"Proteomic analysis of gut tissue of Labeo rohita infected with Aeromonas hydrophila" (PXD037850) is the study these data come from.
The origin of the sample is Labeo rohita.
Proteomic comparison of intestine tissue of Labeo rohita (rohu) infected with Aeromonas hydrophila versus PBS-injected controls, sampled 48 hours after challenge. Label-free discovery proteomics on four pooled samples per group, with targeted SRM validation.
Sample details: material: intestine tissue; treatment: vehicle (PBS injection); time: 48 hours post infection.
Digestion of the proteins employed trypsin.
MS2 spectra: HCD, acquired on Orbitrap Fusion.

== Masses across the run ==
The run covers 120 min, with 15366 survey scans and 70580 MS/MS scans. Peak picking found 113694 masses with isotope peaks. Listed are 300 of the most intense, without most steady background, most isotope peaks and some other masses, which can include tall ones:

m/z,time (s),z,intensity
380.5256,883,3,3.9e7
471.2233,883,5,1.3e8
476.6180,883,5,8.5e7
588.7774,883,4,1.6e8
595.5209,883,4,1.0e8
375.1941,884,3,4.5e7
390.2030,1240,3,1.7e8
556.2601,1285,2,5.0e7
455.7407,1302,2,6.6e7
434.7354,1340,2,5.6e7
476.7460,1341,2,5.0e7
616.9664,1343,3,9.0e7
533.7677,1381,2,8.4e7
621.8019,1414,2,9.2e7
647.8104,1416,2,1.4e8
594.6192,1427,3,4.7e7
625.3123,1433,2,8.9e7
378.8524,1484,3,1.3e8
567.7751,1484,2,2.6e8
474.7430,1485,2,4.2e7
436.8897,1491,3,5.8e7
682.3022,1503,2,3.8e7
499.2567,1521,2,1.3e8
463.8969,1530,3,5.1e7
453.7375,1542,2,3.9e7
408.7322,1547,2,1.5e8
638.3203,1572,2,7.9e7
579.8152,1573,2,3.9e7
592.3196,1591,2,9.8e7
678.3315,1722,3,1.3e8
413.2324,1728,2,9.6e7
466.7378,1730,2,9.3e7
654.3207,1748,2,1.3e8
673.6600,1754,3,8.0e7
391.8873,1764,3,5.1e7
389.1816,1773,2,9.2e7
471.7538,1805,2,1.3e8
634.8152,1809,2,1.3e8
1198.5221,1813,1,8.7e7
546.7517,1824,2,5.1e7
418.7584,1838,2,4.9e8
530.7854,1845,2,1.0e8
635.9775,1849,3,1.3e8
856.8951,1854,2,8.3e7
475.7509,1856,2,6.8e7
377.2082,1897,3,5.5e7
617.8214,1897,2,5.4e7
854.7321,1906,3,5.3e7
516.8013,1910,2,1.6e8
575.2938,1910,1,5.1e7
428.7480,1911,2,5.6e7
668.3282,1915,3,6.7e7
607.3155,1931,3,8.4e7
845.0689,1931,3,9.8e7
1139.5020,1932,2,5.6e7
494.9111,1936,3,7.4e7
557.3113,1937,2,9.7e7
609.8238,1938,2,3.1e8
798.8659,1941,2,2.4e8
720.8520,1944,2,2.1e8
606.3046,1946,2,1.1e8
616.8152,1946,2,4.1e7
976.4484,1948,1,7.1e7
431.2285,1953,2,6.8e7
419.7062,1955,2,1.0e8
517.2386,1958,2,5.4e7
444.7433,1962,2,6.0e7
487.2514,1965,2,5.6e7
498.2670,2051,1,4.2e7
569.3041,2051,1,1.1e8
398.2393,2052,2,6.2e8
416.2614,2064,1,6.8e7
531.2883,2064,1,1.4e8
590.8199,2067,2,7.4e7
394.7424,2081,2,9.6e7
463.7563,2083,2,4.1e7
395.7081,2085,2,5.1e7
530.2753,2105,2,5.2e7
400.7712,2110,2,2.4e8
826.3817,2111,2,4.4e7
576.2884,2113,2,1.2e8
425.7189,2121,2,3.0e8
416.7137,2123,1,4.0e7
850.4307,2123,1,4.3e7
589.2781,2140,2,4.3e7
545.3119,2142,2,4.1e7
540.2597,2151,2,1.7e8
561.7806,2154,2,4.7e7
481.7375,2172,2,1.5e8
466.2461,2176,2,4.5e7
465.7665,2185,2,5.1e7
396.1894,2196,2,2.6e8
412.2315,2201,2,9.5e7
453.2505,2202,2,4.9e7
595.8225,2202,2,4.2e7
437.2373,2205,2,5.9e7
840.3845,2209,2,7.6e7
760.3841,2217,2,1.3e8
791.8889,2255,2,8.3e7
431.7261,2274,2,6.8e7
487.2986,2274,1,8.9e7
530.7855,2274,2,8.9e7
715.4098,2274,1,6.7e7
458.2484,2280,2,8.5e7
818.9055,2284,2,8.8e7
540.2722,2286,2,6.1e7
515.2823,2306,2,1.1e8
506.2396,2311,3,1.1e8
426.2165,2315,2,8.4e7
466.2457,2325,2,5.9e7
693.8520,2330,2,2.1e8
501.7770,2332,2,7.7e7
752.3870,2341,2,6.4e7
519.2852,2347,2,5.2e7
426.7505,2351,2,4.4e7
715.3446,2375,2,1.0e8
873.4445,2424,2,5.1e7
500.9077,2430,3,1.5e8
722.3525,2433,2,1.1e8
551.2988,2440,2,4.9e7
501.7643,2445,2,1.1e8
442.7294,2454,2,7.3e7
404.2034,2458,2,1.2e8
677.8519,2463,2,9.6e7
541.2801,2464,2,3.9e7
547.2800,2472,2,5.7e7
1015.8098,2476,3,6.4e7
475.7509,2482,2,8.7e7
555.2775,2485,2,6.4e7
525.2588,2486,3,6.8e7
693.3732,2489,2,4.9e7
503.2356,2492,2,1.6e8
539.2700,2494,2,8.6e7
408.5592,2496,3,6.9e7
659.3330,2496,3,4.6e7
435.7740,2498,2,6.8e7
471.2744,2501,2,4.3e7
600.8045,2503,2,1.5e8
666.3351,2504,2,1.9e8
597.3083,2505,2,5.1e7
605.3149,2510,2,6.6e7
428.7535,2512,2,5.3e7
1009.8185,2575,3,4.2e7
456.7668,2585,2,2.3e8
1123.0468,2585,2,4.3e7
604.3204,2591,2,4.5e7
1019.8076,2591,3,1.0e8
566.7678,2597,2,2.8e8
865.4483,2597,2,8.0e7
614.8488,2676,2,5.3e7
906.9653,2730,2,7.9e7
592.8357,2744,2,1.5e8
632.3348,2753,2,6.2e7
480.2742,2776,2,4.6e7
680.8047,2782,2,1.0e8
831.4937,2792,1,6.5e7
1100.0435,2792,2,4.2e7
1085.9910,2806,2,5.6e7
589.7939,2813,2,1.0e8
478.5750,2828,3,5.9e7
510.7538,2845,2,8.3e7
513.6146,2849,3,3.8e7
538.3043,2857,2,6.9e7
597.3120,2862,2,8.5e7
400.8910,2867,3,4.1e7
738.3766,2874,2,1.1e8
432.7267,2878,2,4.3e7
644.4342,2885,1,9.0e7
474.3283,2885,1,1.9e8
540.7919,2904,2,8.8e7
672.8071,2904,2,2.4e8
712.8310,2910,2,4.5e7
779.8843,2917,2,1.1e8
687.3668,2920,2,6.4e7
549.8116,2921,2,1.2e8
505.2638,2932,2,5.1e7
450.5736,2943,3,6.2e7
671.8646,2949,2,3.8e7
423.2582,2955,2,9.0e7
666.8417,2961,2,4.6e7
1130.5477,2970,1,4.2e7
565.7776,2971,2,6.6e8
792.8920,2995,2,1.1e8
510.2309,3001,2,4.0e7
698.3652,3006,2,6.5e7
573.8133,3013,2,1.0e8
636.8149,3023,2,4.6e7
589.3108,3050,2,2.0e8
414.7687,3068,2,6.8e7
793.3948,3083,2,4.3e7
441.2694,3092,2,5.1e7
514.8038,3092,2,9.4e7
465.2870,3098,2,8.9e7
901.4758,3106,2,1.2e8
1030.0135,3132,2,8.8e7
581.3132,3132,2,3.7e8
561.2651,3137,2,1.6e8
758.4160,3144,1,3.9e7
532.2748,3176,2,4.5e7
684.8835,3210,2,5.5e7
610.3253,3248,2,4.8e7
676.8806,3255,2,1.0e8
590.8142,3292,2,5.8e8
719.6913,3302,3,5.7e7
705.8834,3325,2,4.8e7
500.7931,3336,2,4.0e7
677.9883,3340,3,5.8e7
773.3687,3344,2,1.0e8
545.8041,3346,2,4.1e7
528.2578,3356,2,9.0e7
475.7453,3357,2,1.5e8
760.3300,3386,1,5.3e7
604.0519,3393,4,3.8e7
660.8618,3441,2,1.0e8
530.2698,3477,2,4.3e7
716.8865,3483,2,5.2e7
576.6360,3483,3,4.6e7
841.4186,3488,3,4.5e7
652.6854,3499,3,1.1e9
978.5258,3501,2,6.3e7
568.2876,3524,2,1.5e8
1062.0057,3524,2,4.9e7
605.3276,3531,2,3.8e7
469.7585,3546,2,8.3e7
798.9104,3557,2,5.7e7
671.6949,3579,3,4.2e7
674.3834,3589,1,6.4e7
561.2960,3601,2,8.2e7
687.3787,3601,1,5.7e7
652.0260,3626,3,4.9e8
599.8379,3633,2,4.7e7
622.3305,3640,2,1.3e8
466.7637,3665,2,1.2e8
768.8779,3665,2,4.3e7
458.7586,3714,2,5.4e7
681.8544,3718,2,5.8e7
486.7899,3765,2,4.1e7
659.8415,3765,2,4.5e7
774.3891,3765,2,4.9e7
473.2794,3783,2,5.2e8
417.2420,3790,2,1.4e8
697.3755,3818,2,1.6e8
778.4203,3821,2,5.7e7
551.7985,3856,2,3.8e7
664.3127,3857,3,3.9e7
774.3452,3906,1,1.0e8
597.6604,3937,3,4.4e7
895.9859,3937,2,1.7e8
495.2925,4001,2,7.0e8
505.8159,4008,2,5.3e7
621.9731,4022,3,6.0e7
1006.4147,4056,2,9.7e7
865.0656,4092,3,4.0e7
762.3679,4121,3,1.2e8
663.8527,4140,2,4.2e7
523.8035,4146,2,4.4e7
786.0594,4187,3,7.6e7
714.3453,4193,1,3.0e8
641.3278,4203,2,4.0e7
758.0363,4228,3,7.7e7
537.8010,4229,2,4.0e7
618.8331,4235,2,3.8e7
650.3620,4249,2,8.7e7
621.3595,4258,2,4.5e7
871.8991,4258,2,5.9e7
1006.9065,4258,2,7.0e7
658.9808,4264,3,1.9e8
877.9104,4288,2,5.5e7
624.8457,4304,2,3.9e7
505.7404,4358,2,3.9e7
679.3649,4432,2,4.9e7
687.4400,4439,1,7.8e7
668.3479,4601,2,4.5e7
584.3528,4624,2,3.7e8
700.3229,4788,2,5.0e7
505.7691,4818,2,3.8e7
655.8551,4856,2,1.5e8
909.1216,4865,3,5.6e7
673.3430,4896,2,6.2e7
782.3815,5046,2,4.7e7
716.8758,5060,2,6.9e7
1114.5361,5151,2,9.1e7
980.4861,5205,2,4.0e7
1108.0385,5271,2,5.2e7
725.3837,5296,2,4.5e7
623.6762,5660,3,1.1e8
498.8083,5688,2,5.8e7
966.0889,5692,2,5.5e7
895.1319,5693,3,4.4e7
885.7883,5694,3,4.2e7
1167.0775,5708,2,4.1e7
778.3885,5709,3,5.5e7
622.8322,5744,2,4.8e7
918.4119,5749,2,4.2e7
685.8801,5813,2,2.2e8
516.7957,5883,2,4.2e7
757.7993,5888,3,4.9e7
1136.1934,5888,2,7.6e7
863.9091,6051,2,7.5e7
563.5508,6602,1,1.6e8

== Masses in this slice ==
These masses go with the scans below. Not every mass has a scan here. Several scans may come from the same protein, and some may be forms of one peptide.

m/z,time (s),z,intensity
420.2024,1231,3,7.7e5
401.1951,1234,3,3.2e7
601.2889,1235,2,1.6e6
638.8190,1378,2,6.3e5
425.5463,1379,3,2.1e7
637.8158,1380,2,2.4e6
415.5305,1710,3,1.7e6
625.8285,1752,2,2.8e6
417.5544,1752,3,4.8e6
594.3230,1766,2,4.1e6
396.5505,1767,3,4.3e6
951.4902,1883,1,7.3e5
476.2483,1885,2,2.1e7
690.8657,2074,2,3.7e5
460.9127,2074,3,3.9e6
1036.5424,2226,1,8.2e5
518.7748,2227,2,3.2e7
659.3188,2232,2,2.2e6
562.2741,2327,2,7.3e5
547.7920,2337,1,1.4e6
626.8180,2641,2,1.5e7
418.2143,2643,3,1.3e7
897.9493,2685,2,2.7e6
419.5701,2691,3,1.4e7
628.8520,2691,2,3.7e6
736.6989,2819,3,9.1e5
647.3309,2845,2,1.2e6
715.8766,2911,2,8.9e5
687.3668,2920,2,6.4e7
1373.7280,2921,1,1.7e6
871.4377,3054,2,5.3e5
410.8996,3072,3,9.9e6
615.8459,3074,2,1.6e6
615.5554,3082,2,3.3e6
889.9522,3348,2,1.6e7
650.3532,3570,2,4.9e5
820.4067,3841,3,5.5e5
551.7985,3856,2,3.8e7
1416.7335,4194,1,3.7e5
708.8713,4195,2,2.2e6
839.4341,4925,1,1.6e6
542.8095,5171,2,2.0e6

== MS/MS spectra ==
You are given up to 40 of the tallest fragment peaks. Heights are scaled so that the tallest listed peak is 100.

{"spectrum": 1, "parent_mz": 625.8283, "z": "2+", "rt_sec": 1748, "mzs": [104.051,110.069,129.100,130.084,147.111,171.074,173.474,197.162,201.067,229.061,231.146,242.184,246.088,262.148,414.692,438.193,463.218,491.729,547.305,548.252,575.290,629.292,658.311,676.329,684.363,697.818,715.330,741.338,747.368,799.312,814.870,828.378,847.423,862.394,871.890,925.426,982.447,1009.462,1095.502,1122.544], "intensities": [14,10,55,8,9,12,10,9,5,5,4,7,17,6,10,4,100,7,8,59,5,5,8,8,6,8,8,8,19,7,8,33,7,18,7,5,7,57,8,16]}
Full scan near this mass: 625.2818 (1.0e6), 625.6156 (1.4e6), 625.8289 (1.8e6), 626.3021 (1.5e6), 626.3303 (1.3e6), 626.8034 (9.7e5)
Ions assigned: 242.184 = b2, 575.290 = y5, 676.329 = y6, 747.368 = y7, 862.394 = y8, 1009.462 = y9, 1122.544 = y10
Peptide call: KIFDATTNNAR
Certainty: secure
Other candidates: nothing close

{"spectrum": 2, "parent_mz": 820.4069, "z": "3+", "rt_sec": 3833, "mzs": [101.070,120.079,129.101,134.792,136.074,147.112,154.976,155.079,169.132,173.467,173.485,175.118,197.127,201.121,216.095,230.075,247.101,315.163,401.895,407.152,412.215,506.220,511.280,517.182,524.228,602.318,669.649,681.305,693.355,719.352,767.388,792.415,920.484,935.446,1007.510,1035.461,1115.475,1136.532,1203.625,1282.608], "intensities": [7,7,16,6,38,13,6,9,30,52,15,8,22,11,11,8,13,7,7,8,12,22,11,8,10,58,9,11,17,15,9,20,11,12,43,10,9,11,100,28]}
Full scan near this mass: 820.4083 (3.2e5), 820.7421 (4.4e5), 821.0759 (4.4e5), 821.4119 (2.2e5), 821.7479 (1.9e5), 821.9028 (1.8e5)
Ions assigned: 101.070 = Q immonium, 129.101 = y1-H2O, 136.074 = Y immonium, 147.112 = y1, 169.132 = VP-CO internal, 197.127 = VP internal, 201.121 = SI internal, 216.095 = SQ internal, 315.163 = VSQ internal, 407.152 = b4-H2O, 412.215 = PVSQ internal, 506.220 = b5-H2O, 511.280 = PVSQV internal, 524.228 = b5, 602.318 = y11²⁺, 693.355 = y6, 792.415 = y7, 920.484 = y8, 1007.510 = y9, 1203.625 = y11
Peptide call: SSYSVRSSSSQ[+0.9840]VPVSQVSQMSIK
Certainty: probable
Other candidates: nothing close

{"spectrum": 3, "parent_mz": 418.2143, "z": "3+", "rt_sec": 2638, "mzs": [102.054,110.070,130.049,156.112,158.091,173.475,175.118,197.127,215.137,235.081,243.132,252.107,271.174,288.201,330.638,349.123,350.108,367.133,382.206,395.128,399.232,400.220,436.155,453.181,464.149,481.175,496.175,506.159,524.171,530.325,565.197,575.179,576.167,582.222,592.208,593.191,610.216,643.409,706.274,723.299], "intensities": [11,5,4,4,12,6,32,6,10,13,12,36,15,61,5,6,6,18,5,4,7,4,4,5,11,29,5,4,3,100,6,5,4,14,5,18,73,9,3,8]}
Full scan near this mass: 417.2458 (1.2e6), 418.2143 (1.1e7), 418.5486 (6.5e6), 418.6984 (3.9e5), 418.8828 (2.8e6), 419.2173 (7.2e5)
Ions assigned: 102.054 = E immonium, 110.070 = H immonium, 158.091 = y1-NH3, 175.118 = y1, 215.137 = EI-CO internal, 235.081 = b2-NH3, 243.132 = EI internal, 252.107 = b2, 271.174 = y2-NH3, 288.201 = y2, 349.123 = b3-H2O, 350.108 = b3-NH3, 367.133 = b3, 399.232 = y3-H2O, 400.220 = y3-NH3, 453.181 = a4, 464.149 = b4-NH3, 481.175 = b4, 496.175 = HDNE internal, 530.325 = y4, 582.222 = a5, 592.208 = b5-H2O, 593.191 = b5-NH3, 610.216 = b5, 643.409 = y5, 706.274 = b6-NH3, 723.299 = b6
Peptide call: NHDNEIIELR
Certainty: secure
Other candidates: nothing close

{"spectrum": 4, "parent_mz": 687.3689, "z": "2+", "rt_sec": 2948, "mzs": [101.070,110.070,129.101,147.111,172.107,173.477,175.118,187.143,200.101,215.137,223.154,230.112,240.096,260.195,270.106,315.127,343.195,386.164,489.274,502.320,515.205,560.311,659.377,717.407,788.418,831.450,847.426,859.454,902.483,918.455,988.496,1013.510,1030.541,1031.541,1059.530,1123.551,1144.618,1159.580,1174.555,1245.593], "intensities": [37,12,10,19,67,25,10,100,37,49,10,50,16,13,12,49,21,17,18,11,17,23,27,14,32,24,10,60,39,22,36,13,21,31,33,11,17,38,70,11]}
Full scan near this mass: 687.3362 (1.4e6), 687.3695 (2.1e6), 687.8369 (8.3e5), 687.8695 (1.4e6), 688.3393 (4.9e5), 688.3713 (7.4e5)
Ions assigned: 101.070 = Q immonium, 129.101 = y1-H2O, 147.111 = y1, 187.143 = a2, 215.137 = b2, 260.195 = y2, 502.320 = y4, 717.407 = y6, 831.450 = y7, 902.483 = y8, 1013.510 = y9-NH3, 1030.541 = y9, 1159.580 = y10
Peptide call: TLEQANSQLELK
Certainty: secure
Other candidates: nothing close

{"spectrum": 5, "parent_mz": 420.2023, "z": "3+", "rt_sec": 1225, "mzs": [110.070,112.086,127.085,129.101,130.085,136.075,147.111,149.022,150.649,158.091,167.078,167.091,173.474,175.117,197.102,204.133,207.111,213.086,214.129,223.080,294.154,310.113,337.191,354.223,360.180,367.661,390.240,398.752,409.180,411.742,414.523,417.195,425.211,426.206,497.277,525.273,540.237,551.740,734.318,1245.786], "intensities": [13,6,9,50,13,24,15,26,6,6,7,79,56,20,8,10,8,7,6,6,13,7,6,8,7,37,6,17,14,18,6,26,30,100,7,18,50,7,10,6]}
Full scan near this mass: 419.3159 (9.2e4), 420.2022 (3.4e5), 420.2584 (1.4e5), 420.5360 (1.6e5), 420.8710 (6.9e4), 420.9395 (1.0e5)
Ions assigned: 110.070 = H immonium, 112.086 = R-NH3 immonium, 136.075 = Y immonium, 158.091 = y1-NH3, 175.117 = y1, 197.102 = b2-NH3, 213.086 = PD internal, 214.129 = b2, 294.154 = b3-NH3, 310.113 = H[+57.0215]D internal, 360.180 = b6²⁺, 367.661 = y5²⁺, 409.180 = b4-NH3, 414.523 = p-NH3³⁺, 417.195 = y6²⁺, 425.211 = y3, 426.206 = b4, 497.277 = a5, 525.273 = b5, 540.237 = y4, 551.740 = y9²⁺, 734.318 = y5
Peptide call: RGPDVH[+57.0215]DYSR
Certainty: probable
Other candidates: nothing close

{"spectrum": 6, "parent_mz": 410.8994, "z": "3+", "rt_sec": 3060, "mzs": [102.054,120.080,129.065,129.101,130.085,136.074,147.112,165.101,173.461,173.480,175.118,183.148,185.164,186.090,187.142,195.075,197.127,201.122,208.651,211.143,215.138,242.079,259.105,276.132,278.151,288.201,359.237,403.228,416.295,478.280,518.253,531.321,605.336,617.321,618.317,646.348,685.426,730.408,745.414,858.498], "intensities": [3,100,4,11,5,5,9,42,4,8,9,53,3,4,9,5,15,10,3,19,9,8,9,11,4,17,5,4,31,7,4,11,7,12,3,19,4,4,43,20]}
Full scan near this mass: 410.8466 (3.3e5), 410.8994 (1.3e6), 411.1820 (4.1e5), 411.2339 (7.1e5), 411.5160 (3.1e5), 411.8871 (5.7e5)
Ions assigned: 120.080 = F immonium, 129.101 = y1-H2O, 130.085 = y1-NH3, 147.112 = y1, 183.148 = PI-CO internal, 208.651 = y3²⁺, 211.143 = PI internal, 259.105 = b2-NH3, 276.132 = b2, 416.295 = y3, 478.280 = y8²⁺, 531.321 = y4, 646.348 = y5, 745.414 = y6, 858.498 = y7
Peptide call: FQPIVDDLRK
Certainty: secure
Other candidates: nothing close

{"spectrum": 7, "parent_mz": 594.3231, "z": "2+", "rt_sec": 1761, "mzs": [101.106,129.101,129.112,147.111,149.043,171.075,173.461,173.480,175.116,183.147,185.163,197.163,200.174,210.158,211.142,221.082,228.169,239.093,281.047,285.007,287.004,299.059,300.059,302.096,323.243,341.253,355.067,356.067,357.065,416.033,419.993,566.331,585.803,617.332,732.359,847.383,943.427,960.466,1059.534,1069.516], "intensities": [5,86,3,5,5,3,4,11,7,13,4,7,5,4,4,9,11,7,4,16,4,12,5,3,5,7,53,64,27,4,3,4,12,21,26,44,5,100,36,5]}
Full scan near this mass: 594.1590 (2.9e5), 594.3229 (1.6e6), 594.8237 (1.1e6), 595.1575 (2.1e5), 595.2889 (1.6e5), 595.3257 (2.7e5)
Ions assigned: 101.106 = a1, 129.112 = R immonium, 175.116 = y1, 200.174 = a2, 210.158 = b2-H2O, 211.142 = b2-NH3, 228.169 = b2, 323.243 = b3-H2O, 341.253 = b3, 585.803 = p-NH3²⁺, 617.332 = y5, 732.359 = y6, 847.383 = y7, 960.466 = y8, 1059.534 = y9
Peptide call: KVIDDTNLNR
Certainty: secure
Other candidates: nothing close

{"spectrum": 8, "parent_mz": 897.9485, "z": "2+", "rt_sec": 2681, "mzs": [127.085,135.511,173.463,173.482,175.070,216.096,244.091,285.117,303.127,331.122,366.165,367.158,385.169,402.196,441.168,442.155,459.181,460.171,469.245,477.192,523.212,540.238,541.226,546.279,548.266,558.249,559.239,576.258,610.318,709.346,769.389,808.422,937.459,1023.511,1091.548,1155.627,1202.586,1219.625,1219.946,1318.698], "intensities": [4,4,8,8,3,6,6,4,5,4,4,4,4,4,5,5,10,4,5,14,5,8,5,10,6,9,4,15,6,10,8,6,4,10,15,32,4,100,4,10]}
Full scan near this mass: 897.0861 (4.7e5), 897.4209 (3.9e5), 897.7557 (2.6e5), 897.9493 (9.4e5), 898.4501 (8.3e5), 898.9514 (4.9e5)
Ions assigned: 175.070 = b2, 216.096 = SQ internal, 244.091 = b3-H2O, 285.117 = SSQ-H2O internal, 303.127 = SSQ internal, 331.122 = b4-H2O, 402.196 = SSQV internal, 459.181 = b5-H2O, 460.171 = b5-NH3, 477.192 = b5, 548.266 = a6, 558.249 = b6-H2O, 559.239 = b6-NH3, 576.258 = b6, 610.318 = y11²⁺, 709.346 = y6, 808.422 = y7, 1023.511 = y9, 1155.627 = y11-CH4SO, 1202.586 = y11-NH3, 1219.625 = y11, 1318.698 = y12
Peptide call: SSSSQVPVSQVSQM[+15.9949]SIK
Certainty: probable
Other candidates: nothing close

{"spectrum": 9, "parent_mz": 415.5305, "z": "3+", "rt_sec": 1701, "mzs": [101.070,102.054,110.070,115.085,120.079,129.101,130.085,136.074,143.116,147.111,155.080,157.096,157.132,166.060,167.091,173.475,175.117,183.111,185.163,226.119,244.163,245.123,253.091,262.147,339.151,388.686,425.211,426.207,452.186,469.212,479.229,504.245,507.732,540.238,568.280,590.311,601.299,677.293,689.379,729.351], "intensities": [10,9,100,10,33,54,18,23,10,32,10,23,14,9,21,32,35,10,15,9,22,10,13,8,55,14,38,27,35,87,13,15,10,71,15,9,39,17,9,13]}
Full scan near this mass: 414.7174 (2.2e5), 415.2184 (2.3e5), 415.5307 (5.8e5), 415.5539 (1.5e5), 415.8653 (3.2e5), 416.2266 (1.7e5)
Against scan 5, the neutral mass is about 14.02 Da lighter. Shared peaks include scan 5's y1, y3 and y4.
Ions assigned: 110.070 = H immonium, 136.074 = Y immonium, 155.080 = GP internal, 175.117 = y1, 245.123 = y2-NH3, 253.091 = HD internal, 262.147 = y2, 339.151 = y5²⁺, 388.686 = y6²⁺, 425.211 = y3, 452.186 = b4-NH3, 469.212 = b4, 540.238 = y4, 568.280 = b5, 677.293 = y5
Peptide call: [+43.0058]-RGPDVHDYSR
Certainty: probable
Other candidates: nothing close

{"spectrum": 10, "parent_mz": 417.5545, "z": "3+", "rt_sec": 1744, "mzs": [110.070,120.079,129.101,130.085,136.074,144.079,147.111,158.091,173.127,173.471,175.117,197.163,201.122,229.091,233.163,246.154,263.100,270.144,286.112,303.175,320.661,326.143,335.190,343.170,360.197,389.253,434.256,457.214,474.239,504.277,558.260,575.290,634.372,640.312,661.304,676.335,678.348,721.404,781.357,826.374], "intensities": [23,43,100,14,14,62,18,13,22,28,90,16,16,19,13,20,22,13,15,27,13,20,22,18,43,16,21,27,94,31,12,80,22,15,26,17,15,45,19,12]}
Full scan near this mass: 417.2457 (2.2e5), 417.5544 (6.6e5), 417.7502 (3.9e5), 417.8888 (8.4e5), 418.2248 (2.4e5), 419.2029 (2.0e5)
Ions assigned: 120.079 = F immonium, 158.091 = y1-NH3, 175.117 = y1, 229.091 = NN internal, 246.154 = y2, 263.100 = FD internal, 343.170 = y3-NH3, 360.197 = y3, 389.253 = b3, 457.214 = y4-NH3, 474.239 = y4, 504.277 = b4, 558.260 = y5-NH3, 575.290 = y5, 676.335 = y6
Peptide call: KIFDATTNNAR
Certainty: secure
Other candidates: nothing close

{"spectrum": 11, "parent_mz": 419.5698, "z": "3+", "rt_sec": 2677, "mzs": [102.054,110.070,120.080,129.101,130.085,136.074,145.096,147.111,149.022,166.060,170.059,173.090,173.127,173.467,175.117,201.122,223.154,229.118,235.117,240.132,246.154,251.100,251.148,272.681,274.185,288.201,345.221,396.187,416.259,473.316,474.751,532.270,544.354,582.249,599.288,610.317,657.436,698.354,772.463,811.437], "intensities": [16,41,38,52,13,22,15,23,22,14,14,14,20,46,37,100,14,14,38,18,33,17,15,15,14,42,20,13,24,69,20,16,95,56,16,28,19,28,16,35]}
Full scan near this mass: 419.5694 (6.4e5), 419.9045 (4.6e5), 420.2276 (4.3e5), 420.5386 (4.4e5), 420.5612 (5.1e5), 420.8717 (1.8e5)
Ions assigned: 102.054 = E immonium, 129.101 = y1-H2O, 130.085 = y1-NH3, 147.111 = y1, 272.681 = y5²⁺, 396.187 = b4-H2O, 473.316 = y4, 544.354 = y5, 582.249 = b6-H2O, 657.436 = y6, 772.463 = y7
Peptide call: QGVEADIAGLRK
Certainty: probable
Other candidates: nothing close

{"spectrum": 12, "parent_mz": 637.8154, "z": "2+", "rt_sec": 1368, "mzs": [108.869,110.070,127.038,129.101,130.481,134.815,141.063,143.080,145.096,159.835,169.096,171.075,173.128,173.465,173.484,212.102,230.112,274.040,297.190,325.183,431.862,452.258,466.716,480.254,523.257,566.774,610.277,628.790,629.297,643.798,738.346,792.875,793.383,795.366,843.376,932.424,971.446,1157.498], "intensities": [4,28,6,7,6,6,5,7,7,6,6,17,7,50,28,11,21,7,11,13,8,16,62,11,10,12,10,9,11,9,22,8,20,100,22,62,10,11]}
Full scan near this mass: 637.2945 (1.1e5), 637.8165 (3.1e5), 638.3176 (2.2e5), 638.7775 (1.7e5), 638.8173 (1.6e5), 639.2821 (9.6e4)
Ions assigned: 110.070 = H immonium, 143.080 = b2, 212.102 = b3-H2O, 230.112 = b3, 325.183 = b4-H2O, 452.258 = a5, 466.716 = y10²⁺, 480.254 = b5, 523.257 = y11²⁺, 566.774 = y12²⁺, 629.297 = p-NH3²⁺, 738.346 = y8, 795.366 = y9, 932.424 = y10
Peptide call: AASIHGGAGGYGTR
Certainty: probable
Other candidates: nothing close

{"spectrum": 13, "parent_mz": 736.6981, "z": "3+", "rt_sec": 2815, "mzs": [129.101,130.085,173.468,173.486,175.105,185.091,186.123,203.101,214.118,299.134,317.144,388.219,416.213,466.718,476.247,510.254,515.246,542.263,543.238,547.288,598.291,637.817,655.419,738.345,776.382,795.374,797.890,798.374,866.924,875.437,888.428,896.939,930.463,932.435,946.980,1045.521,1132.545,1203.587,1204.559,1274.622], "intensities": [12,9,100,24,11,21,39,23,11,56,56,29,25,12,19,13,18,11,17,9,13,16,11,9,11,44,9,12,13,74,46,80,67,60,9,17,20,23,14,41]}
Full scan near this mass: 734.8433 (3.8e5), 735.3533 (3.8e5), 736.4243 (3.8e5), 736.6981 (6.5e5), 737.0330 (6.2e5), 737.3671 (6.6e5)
Ions assigned: 175.105 = a2, 185.091 = b2-H2O, 203.101 = b2, 299.134 = b3-H2O, 317.144 = b3, 388.219 = a4, 416.213 = b4, 466.718 = y10²⁺, 637.817 = y14²⁺, 738.345 = y8, 795.374 = y9, 932.435 = y10, 1045.521 = y11, 1132.545 = y12, 1203.587 = y13, 1274.622 = y14
Peptide call: TTNVPTYRAASIHGGAGGYGTR isolated at M+1
Certainty: probable
Other candidates: nothing close

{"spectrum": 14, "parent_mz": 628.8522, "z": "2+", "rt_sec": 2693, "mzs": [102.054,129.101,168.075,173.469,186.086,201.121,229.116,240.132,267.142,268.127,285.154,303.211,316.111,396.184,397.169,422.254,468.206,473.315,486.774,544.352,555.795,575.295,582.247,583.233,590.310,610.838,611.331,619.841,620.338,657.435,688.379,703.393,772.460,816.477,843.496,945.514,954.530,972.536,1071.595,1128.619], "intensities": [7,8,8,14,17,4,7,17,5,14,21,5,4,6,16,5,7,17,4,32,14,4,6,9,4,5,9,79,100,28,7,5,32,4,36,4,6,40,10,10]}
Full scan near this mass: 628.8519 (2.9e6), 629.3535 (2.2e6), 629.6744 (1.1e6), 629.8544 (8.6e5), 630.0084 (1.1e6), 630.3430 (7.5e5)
Same neutral mass as scan 11, in a different charge state and at about the same time. Recurring here: scan 11's y4, y5, y6 and y7.
Ions assigned: 102.054 = E immonium, 129.101 = y1-H2O, 168.075 = b2-H2O, 186.086 = b2, 201.121 = VE-CO internal, 229.116 = VE internal, 267.142 = b3-H2O, 268.127 = b3-NH3, 285.154 = b3, 303.211 = y2, 316.111 = EAD internal, 396.184 = b4-H2O, 397.169 = b4-NH3, 422.254 = y8²⁺, 468.206 = b5-NH3, 473.315 = y4, 486.774 = y9²⁺, 544.352 = y5, 555.795 = b11²⁺, 582.247 = b6-H2O, 583.233 = b6-NH3, 619.841 = p-H2O²⁺, 620.338 = p-NH3²⁺, 657.435 = y6, 772.460 = y7, 843.496 = y8, 954.530 = y9-H2O, 972.536 = y9, 1128.619 = y11
Peptide call: QGVEADIAGLRK
Certainty: secure
Other candidates: nothing close

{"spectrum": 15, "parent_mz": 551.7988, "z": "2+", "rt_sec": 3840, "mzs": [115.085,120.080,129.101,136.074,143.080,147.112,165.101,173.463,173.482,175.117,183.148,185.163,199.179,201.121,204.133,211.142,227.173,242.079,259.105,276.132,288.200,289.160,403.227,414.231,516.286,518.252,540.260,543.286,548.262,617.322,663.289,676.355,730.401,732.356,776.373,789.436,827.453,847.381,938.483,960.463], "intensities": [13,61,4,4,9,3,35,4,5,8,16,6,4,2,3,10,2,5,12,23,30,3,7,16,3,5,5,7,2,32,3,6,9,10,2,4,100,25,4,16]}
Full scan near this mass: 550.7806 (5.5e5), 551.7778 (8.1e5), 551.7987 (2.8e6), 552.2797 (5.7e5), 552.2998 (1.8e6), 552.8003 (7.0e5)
Relative to scan 6, this peptide measures about 128.09 Da lighter. Recurring here: scan 6's b2. Moved by the same mass: that scan's y3 to 288.200 (y2 here), y4 to 403.227 (y3 here), y5 to 518.252 (y4 here), y6 to 617.322 (y5 here), y7 to 730.401 (y6 here).
Ions assigned: 120.080 = F immonium, 175.117 = y1, 183.148 = PI-CO internal, 211.142 = PI internal, 259.105 = b2-NH3, 276.132 = b2, 288.200 = y2, 403.227 = y3, 414.231 = y7²⁺, 518.252 = y4, 540.260 = PIVDD internal, 543.286 = p-NH3²⁺, 617.322 = y5, 730.401 = y6, 827.453 = y7, 938.483 = y8-NH3
Peptide call: FQPIVDDLR
Certainty: secure
Other candidates: nothing close

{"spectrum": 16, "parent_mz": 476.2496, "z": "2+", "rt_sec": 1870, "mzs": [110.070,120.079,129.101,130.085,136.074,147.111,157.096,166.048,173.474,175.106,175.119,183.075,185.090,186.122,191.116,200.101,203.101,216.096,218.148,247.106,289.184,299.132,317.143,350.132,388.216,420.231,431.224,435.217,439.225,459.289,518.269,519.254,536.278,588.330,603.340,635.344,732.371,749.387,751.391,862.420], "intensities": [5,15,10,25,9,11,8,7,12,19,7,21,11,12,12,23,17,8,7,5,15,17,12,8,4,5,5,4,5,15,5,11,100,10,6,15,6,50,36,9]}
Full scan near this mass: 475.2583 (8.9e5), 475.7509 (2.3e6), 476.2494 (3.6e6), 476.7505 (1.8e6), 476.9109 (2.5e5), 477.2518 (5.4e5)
Ions assigned: 136.074 = Y immonium, 175.106 = a2, 175.119 = y1, 185.090 = b2-H2O, 203.101 = b2, 216.096 = TN internal, 299.132 = b3-H2O, 317.143 = b3, 439.225 = y3, 518.269 = y4-H2O, 519.254 = y4-NH3, 536.278 = y4, 635.344 = y5, 749.387 = y6
Peptide call: TTNVPTYR
Certainty: secure
Other candidates: nothing close
Apparently also in the isolation window: AQYEGIAAK (2+), giving 147.111 = y1, 200.101 = b2, 218.148 = y2, 289.184 = y3, 459.289 = y5, 588.330 = y6, 751.391 = y7

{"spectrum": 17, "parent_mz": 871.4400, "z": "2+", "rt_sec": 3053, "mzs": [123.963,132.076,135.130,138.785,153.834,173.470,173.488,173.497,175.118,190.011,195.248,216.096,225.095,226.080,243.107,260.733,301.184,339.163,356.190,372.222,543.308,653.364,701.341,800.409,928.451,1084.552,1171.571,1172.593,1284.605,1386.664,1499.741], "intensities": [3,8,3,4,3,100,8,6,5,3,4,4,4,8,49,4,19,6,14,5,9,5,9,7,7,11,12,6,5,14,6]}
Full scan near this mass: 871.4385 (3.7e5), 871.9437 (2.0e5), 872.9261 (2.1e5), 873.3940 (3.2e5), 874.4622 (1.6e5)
Ions assigned: none
Peptide call: no confident match

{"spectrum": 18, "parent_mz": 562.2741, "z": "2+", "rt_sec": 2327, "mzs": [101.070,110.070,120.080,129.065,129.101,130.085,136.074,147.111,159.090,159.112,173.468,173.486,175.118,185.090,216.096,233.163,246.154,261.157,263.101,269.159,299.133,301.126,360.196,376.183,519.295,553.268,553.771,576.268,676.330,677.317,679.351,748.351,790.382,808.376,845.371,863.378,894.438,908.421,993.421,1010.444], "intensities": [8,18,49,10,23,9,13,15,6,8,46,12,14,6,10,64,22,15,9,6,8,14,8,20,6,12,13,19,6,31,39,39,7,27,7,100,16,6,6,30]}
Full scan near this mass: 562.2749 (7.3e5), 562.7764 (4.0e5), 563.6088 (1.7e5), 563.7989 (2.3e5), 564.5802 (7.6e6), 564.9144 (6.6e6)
Against scan 10, this peptide measures about 127.11 Da lighter. The peaks in common include scan 10's y1, y2 and y3.
Ions assigned: 120.080 = F immonium, 175.118 = y1, 233.163 = a2, 246.154 = y2, 261.157 = b2, 263.101 = FD internal, 360.196 = y3, 376.183 = b3, 553.268 = p-H2O²⁺, 553.771 = p-H2O²⁺+i, 576.268 = y5, 677.317 = y6, 748.351 = y7, 845.371 = y8-H2O, 863.378 = y8, 993.421 = y9-NH3, 1010.444 = y9
Peptide call: IFDATTN[+0.9840]NAR
Certainty: probable
Other candidates: IFDATTNN[+0.9840]AR [outside chance]
The site of the modification is ambiguous.

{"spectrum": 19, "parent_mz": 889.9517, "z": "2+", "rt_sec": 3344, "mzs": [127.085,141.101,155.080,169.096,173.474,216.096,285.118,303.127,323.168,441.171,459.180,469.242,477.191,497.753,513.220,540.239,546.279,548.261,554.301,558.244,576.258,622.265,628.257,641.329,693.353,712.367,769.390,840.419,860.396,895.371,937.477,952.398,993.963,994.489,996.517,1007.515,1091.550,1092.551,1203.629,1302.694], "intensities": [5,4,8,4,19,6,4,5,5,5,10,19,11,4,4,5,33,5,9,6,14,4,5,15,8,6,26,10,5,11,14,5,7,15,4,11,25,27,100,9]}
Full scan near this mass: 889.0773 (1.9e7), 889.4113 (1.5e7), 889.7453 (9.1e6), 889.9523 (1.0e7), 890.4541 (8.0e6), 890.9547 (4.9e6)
Compared with scan 8, the neutral mass is about 15.99 Da lighter. Shared peaks include that scan's b5 and b6. Moved by the same mass: scan 8's y6 to 693.353, y9 to 1007.515, y11 to 1203.629, y12 to 1302.694.
Ions assigned: 285.118 = SSQ-H2O internal, 303.127 = SSQ internal, 459.180 = b5-H2O, 477.191 = b5, 548.261 = a6, 558.244 = b6-H2O, 576.258 = b6, 693.353 = y6, 1007.515 = y9, 1203.629 = y11, 1302.694 = y12
Peptide call: SSSSQVPVSQVSQMSIK
Certainty: probable
Other candidates: nothing close

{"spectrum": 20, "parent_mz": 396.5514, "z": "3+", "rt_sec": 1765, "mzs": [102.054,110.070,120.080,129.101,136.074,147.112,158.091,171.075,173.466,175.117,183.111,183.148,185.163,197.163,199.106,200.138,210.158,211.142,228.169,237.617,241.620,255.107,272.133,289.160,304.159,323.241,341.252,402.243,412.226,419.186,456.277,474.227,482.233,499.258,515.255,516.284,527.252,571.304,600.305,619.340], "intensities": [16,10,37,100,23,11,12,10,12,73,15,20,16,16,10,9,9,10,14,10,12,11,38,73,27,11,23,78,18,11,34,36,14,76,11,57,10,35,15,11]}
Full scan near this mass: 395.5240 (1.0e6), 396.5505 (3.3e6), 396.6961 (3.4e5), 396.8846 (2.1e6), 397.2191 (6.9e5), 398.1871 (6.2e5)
The same neutral mass as scan 7, in a different charge state and at about the same time. Recurring here: that scan's b2, b3 and y1.
Ions assigned: 158.091 = y1-NH3, 175.117 = y1, 210.158 = b2-H2O, 211.142 = b2-NH3, 228.169 = b2, 272.133 = y2-NH3, 289.160 = y2, 323.241 = b3-H2O, 341.252 = b3, 402.243 = y3, 456.277 = b4, 499.258 = y4-NH3, 516.284 = y4, 571.304 = b5, 600.305 = y5-NH3
Peptide call: KVIDDTNLNR
Certainty: secure
Other candidates: nothing close

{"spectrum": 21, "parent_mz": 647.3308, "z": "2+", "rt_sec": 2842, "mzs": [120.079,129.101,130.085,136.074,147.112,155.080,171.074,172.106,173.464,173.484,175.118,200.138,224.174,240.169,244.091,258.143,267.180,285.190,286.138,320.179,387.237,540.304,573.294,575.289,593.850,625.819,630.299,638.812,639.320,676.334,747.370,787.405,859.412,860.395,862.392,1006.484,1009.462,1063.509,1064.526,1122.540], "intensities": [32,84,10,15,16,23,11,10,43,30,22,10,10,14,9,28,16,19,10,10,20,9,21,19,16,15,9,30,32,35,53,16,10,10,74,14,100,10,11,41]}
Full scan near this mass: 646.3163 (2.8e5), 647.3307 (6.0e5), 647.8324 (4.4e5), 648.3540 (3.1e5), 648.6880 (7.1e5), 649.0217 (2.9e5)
Relative to scan 1, the neutral mass is about 43.00 Da heavier. The peaks in common include scan 1's y5, y6, y7, y8, y9 and y10. Shifted by that mass: scan 1's b2 to 285.190.
Ions assigned: 120.079 = F immonium, 172.106 = b1, 175.118 = y1, 267.180 = b2-H2O, 285.190 = b2, 575.289 = y5, 638.812 = p-NH3²⁺, 676.334 = y6, 747.370 = y7, 862.392 = y8, 1009.462 = y9, 1122.540 = y10
Peptide call: [+43.0058]-KIFDATTNNAR
Certainty: probable
Other candidates: nothing close

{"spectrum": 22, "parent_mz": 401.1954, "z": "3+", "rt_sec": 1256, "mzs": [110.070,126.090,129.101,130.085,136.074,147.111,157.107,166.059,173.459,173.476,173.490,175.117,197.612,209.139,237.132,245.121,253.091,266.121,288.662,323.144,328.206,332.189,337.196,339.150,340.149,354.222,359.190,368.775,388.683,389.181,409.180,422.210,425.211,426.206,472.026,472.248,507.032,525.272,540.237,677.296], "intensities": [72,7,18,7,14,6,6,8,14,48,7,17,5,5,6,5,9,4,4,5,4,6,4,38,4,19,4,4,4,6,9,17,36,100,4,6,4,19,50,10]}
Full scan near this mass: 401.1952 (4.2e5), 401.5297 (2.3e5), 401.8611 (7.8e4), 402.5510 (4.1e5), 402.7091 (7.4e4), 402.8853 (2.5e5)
Relative to scan 5, the neutral mass is about 57.02 Da lighter. The peaks in common include scan 5's b4, b5, y1, y3 and y4. Moved by the same mass, divided by the ion's charge: scan 5's y5 to 677.296, y5²⁺ to 339.150, y6²⁺ to 388.683.
Ions assigned: 110.070 = H immonium, 136.074 = Y immonium, 157.107 = y1-H2O, 175.117 = y1, 209.139 = VH-CO internal, 237.132 = VH internal, 245.121 = y2-NH3, 253.091 = HD internal, 339.150 = y5²⁺, 388.683 = y6²⁺, 389.181 = b7²⁺, 409.180 = b4-NH3, 425.211 = y3, 426.206 = b4, 525.272 = b5, 540.237 = y4, 677.296 = y5
Peptide call: RGPDVHDYSR
Certainty: secure
Other candidates: nothing close

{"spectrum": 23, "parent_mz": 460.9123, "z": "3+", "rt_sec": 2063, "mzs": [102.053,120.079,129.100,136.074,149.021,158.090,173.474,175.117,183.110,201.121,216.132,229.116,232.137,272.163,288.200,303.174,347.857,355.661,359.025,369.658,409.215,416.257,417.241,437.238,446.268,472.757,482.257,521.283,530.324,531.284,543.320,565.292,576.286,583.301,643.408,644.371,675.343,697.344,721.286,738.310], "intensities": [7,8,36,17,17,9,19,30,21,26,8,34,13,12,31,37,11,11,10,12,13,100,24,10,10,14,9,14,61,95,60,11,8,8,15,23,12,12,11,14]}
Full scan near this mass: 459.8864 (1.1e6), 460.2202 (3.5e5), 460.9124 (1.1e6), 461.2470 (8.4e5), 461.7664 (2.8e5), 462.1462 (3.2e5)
Compared with scan 3, the neutral mass is about 128.09 Da heavier. Shared peaks include scan 3's y1, y2, y4 and y5. Shifted by that mass: that scan's b5 to 738.310 (b6 here).
Ions assigned: 102.053 = E immonium, 158.090 = y1-NH3, 175.117 = y1, 288.200 = y2, 369.658 = b6²⁺, 417.241 = y3, 530.324 = y4, 643.408 = y5, 721.286 = b6-NH3, 738.310 = b6
Peptide call: KNHDNEIIELR
Certainty: secure
Other candidates: nothing close

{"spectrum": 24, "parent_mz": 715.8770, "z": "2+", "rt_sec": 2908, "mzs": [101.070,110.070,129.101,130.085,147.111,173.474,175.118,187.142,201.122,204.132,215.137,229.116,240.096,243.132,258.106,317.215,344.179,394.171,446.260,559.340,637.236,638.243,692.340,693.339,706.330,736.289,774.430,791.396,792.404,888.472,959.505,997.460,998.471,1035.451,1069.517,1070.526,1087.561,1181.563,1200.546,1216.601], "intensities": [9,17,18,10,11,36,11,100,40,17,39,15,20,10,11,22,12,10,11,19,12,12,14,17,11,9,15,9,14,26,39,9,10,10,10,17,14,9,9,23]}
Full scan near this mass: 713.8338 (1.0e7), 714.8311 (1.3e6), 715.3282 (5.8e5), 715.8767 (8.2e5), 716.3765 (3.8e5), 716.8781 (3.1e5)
Ions assigned: 101.070 = Q immonium, 129.101 = y1-H2O, 130.085 = y1-NH3, 147.111 = y1, 187.142 = a2, 215.137 = b2, 240.096 = EQ-H2O internal, 243.132 = LE internal, 258.106 = EQ internal, 344.179 = b3, 446.260 = y3, 559.340 = y4, 774.430 = y6, 888.472 = y7, 959.505 = y8, 1070.526 = y9-NH3, 1087.561 = y9, 1216.601 = y10
Peptide call: TLEQANSQLE[+57.0215]LK
Certainty: outside chance
Other candidates: nothing close

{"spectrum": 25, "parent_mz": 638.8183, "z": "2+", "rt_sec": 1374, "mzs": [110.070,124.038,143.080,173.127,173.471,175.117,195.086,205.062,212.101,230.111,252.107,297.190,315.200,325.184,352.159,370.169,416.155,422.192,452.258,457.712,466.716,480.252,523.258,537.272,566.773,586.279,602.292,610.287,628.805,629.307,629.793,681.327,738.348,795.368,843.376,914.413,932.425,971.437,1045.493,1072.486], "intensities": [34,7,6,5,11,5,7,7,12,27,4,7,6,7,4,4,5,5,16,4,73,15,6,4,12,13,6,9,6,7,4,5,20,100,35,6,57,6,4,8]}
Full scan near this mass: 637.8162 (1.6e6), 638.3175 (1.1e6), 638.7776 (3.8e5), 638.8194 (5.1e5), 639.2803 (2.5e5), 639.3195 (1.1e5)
Ions assigned: 110.070 = H immonium, 143.080 = b2, 175.117 = y1, 195.086 = HG internal, 212.101 = b3-H2O, 230.111 = b3, 252.107 = HGG internal, 325.184 = b4-H2O, 452.258 = a5, 457.712 = y10-H2O²⁺, 466.716 = y10²⁺, 480.252 = b5, 523.258 = y11²⁺, 537.272 = b6, 566.773 = y12²⁺, 602.292 = y13²⁺, 610.287 = y6, 628.805 = p-H2O²⁺, 629.307 = p-H2O²⁺+i, 681.327 = y7, 738.348 = y8, 795.368 = y9, 914.413 = y10-H2O, 932.425 = y10
Peptide call: AASIHGGAGGYGTR isolated at M+2
Certainty: secure
Other candidates: nothing close

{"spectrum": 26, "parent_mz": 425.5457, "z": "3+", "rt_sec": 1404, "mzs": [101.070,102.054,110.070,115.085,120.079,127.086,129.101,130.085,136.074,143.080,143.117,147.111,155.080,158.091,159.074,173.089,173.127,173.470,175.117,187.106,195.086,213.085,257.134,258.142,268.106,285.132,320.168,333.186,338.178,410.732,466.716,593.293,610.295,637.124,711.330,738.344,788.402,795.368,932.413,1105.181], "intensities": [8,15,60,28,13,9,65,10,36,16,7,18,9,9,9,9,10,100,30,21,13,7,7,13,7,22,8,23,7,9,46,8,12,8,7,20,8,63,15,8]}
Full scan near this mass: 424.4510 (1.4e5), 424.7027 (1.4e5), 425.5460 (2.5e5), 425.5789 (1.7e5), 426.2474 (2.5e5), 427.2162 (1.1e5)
The same neutral mass as scan 12, at another charge. The peaks in common include scan 12's b2, y8, y9 and y10²⁺.
Ions assigned: 110.070 = H immonium, 115.085 = a2, 136.074 = Y immonium, 143.080 = b2, 158.091 = y1-NH3, 159.074 = AS internal, 175.117 = y1, 195.086 = HG internal, 320.168 = SIH-H2O internal, 333.186 = y3, 338.178 = SIH internal, 466.716 = y10²⁺, 738.344 = y8, 795.368 = y9
Peptide call: AASIHGGAGGYGTR
Certainty: secure
Other candidates: nothing close

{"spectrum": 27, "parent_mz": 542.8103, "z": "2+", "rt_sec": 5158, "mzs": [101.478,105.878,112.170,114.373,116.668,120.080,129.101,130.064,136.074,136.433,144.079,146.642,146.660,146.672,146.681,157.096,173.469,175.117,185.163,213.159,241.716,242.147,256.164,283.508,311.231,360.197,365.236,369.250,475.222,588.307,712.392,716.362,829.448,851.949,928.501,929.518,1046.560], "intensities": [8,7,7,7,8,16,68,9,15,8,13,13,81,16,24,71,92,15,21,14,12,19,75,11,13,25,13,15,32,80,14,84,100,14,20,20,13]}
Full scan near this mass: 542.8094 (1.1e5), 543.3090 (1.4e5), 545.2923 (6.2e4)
Ions assigned: 129.101 = a1, 157.096 = b1, 175.117 = y1, 185.163 = VL-CO internal, 213.159 = VL internal, 242.147 = LQ internal, 256.164 = b2, 360.197 = y3, 369.250 = b3, 475.222 = y4, 588.307 = y5, 716.362 = y6, 829.448 = y7
Peptide call: [+43.0058]-LVLQIDNAR
Certainty: probable
Other candidates: nothing close

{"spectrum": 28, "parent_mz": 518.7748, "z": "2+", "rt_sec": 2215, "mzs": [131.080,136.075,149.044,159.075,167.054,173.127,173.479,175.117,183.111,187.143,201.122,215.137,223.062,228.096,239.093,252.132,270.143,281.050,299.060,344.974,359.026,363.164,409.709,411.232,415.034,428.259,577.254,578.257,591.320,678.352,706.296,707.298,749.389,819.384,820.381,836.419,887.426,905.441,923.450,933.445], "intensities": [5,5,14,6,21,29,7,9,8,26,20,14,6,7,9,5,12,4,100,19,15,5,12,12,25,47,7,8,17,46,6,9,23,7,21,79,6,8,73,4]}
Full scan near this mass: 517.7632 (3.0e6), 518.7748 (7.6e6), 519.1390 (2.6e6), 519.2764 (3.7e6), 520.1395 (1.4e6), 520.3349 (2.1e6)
Ions assigned: 131.080 = SA-CO internal, 136.075 = Y immonium, 159.075 = SA internal, 173.127 = a2, 175.117 = y1, 183.111 = b2-H2O, 201.122 = b2, 270.143 = b3-H2O, 409.709 = y8-H2O²⁺, 411.232 = y4-NH3, 428.259 = y4, 591.320 = y5, 678.352 = y6, 749.389 = y7, 836.419 = y8, 905.441 = y9-H2O, 923.450 = y9
Peptide call: ISSASYPGVR
Certainty: secure
Other candidates: nothing close

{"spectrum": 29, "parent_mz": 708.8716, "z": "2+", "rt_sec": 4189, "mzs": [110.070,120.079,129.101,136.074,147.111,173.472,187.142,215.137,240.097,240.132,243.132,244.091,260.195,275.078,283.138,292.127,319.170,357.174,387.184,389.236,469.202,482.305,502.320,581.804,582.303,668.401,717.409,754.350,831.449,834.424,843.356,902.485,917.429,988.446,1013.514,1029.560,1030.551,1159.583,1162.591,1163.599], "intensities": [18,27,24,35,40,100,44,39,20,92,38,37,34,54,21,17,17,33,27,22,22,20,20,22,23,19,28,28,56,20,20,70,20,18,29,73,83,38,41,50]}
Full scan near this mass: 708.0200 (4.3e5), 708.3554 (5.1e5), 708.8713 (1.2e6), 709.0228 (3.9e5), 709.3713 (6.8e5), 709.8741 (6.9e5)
Against scan 4, this peptide measures about 43.01 Da heavier. Recurring here: that scan's y1, y2, y4, y6, y7, y8, y9 and y10.
Ions assigned: 129.101 = y1-H2O, 147.111 = y1, 240.132 = b2-H2O, 260.195 = y2, 387.184 = b3, 389.236 = y3, 502.320 = y4, 717.409 = y6, 831.449 = y7, 902.485 = y8, 1013.514 = y9-NH3, 1030.551 = y9, 1159.583 = y10
Peptide call: [+43.0058]-TLEQANSQLELK
Certainty: probable
Other candidates: nothing close

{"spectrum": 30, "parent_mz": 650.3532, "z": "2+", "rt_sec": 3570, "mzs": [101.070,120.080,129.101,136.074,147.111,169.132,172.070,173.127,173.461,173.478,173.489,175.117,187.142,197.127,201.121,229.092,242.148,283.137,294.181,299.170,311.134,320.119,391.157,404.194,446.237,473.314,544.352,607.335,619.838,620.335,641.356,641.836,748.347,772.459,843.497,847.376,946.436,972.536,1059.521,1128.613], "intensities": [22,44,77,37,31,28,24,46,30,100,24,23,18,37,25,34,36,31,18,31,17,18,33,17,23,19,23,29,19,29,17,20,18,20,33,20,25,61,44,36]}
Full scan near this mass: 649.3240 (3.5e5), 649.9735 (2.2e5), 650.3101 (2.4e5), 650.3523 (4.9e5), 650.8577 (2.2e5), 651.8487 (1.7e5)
Against scan 14, the neutral mass is about 43.00 Da heavier. Shared peaks include scan 14's y4, y5, y7, y8 and y9. Moved by the same mass: scan 14's b2 to 229.092.
Ions assigned: 101.070 = Q immonium, 129.101 = y1-H2O, 147.111 = y1, 172.070 = b1, 229.092 = b2, 242.148 = IAG internal, 311.134 = b3-NH3, 473.314 = y4, 544.352 = y5, 641.836 = p-NH3²⁺, 772.459 = y7, 843.497 = y8, 972.536 = y9
Peptide call: [+43.0058]-QGVEADIAGLRK
Certainty: favoured
Other candidates: nothing close

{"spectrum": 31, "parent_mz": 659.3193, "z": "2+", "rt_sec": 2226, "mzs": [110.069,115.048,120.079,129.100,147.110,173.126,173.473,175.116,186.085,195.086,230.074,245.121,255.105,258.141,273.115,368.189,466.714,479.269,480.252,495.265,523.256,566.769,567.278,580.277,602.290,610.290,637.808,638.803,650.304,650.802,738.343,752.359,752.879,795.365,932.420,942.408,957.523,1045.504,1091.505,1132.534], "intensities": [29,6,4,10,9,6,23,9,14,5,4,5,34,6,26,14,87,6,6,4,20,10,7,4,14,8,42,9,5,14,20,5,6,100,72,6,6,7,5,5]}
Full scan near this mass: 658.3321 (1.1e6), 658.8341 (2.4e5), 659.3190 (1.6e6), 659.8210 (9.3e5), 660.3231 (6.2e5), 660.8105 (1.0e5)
Compared with scan 12, this peptide measures about 43.01 Da heavier. Shared peaks include scan 12's y8, y9, y10, y10²⁺ and y12²⁺. Shifted by that mass: that scan's b2 to 186.085, b3 to 273.115, b5 to 523.256.
Ions assigned: 110.069 = H immonium, 115.048 = b1, 175.116 = y1, 186.085 = b2, 195.086 = HG internal, 245.121 = a3, 255.105 = b3-H2O, 273.115 = b3, 368.189 = b4-H2O, 466.714 = y10²⁺, 523.256 = b5, 566.769 = y12²⁺, 580.277 = b6, 602.290 = y13²⁺, 610.290 = y6, 650.304 = p-H2O²⁺, 650.802 = p-NH3²⁺, 738.343 = y8, 795.365 = y9, 932.420 = y10, 1045.504 = y11, 1132.534 = y12
Peptide call: [+43.0058]-AASIHGGAGGYGTR
Certainty: probable
Other candidates: nothing close

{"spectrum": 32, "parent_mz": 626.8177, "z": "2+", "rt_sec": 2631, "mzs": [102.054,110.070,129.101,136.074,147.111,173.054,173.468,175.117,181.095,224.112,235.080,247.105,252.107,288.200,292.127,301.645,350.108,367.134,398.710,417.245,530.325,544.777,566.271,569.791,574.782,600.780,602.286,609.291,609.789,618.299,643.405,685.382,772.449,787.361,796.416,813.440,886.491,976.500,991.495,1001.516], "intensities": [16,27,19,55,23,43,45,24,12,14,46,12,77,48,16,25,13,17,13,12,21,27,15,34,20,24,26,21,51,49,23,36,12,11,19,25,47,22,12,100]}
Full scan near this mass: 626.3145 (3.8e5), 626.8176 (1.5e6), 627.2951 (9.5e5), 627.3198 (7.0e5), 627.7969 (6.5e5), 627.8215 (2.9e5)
The same neutral mass as scan 3, at another charge and at about the same time. The peaks in common include scan 3's b2, b3, y1, y2, y4 and y5.
Ions assigned: 102.054 = E immonium, 110.070 = H immonium, 175.117 = y1, 224.112 = a2, 235.080 = b2-NH3, 252.107 = b2, 288.200 = y2, 350.108 = b3-NH3, 367.134 = b3, 417.245 = y3, 530.325 = y4, 569.791 = y9²⁺, 618.299 = p-NH3²⁺, 643.405 = y5, 772.449 = y6, 886.491 = y7, 1001.516 = y8
Peptide call: NHDNEIIELR
Certainty: secure
Other candidates: nothing close

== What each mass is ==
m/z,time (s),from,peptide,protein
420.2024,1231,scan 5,RGPDVH[+57.0215]DYSR,Type I cytoskeletal 18 (A0A498L7I0)
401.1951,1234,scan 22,RGPDVHDYSR,Type I cytoskeletal 18 (A0A498L7I0)
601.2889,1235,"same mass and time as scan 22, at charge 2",RGPDVHDYSR,Type I cytoskeletal 18 (A0A498L7I0)
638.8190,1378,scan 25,AASIHGGAGGYGTR isolated at M+2,Type I cytoskeletal 18 (A0A498L7I0)
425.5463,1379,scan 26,AASIHGGAGGYGTR,Type I cytoskeletal 18 (A0A498L7I0)
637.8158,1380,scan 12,AASIHGGAGGYGTR,Type I cytoskeletal 18 (A0A498L7I0)
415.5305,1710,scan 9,[+43.0058]-RGPDVHDYSR,Type I cytoskeletal 18 (A0A498L7I0)
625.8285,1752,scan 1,KIFDATTNNAR,Type I cytoskeletal 18 (A0A498L7I0)
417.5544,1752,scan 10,KIFDATTNNAR,Type I cytoskeletal 18 (A0A498L7I0)
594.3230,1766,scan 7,KVIDDTNLNR,Type I cytoskeletal 18 (A0A498L7I0)
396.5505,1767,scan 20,KVIDDTNLNR,Type I cytoskeletal 18 (A0A498L7I0)
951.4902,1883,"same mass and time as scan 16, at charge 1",TTNVPTYR,Type I cytoskeletal 18 (A0A498L7I0)
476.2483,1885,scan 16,TTNVPTYR,Type I cytoskeletal 18 (A0A498L7I0)
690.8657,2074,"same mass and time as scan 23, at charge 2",KNHDNEIIELR,Type I cytoskeletal 18 (A0A498L7I0)
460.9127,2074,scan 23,KNHDNEIIELR,Type I cytoskeletal 18 (A0A498L7I0)
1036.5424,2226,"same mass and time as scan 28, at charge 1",ISSASYPGVR,Type I cytoskeletal 18 (A0A498L7I0)
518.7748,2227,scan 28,ISSASYPGVR,Type I cytoskeletal 18 (A0A498L7I0)
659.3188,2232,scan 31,[+43.0058]-AASIHGGAGGYGTR,Type I cytoskeletal 18 (A0A498L7I0)
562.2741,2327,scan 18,IFDATTN[+0.9840]NAR (site uncertain),Type I cytoskeletal 18 (A0A498L7I0)
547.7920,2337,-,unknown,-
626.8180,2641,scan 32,NHDNEIIELR,Type I cytoskeletal 18 (A0A498L7I0)
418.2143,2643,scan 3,NHDNEIIELR,Type I cytoskeletal 18 (A0A498L7I0)
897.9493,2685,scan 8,SSSSQVPVSQVSQM[+15.9949]SIK,Type I cytoskeletal 18 (A0A498L7I0)
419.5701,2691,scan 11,QGVEADIAGLRK,Type I cytoskeletal 18 (A0A498L7I0)
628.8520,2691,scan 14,QGVEADIAGLRK,Type I cytoskeletal 18 (A0A498L7I0)
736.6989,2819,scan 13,TTNVPTYRAASIHGGAGGYGTR isolated at M+1,Type I cytoskeletal 18 (A0A498L7I0)
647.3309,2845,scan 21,[+43.0058]-KIFDATTNNAR,Type I cytoskeletal 18 (A0A498L7I0)
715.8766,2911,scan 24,TLEQANSQLE[+57.0215]LK (only a guess),"Type I cytoskeletal 18 (A0A498L7I0), if the peptide is right"
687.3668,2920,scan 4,TLEQANSQLELK,Type I cytoskeletal 18 (A0A498L7I0)
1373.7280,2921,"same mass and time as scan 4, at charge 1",TLEQANSQLELK,Type I cytoskeletal 18 (A0A498L7I0)
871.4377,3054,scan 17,unknown,-
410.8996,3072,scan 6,FQPIVDDLRK,Type I cytoskeletal 18 (A0A498L7I0)
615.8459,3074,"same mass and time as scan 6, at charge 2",FQPIVDDLRK,Type I cytoskeletal 18 (A0A498L7I0)
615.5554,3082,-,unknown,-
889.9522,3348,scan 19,SSSSQVPVSQVSQMSIK,Type I cytoskeletal 18 (A0A498L7I0)
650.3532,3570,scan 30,[+43.0058]-QGVEADIAGLRK (uncertain),"Type I cytoskeletal 18 (A0A498L7I0), if the peptide is right"
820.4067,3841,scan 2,SSYSVRSSSSQ[+0.9840]VPVSQVSQMSIK,Type I cytoskeletal 18 (A0A498L7I0)
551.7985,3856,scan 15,FQPIVDDLR,Type I cytoskeletal 18 (A0A498L7I0)
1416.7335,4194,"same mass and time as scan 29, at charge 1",[+43.0058]-TLEQANSQLELK,Type I cytoskeletal 18 (A0A498L7I0)
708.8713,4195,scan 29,[+43.0058]-TLEQANSQLELK,Type I cytoskeletal 18 (A0A498L7I0)
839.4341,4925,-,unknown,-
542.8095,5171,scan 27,[+43.0058]-LVLQIDNAR,Type I cytoskeletal 18 (A0A498L7I0)

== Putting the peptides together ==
- Scans 1, 2, 3, 4, 5, 6, 7, 8, 9, 10, 11, 12, 13, 14, 15, 16, 18, 19, 20, 21, 22, 23, 25, 26, 27, 28, 29, 31 and 32: 17 peptides of Type I cytoskeletal 18 (ROHU_030168, A0A498L7I0). These scans cover residues 5-27, 29-60, 107-118, 126-165, 183-203 and 222-232 of its 434 residues. Scans 24 and 30 may belong here too.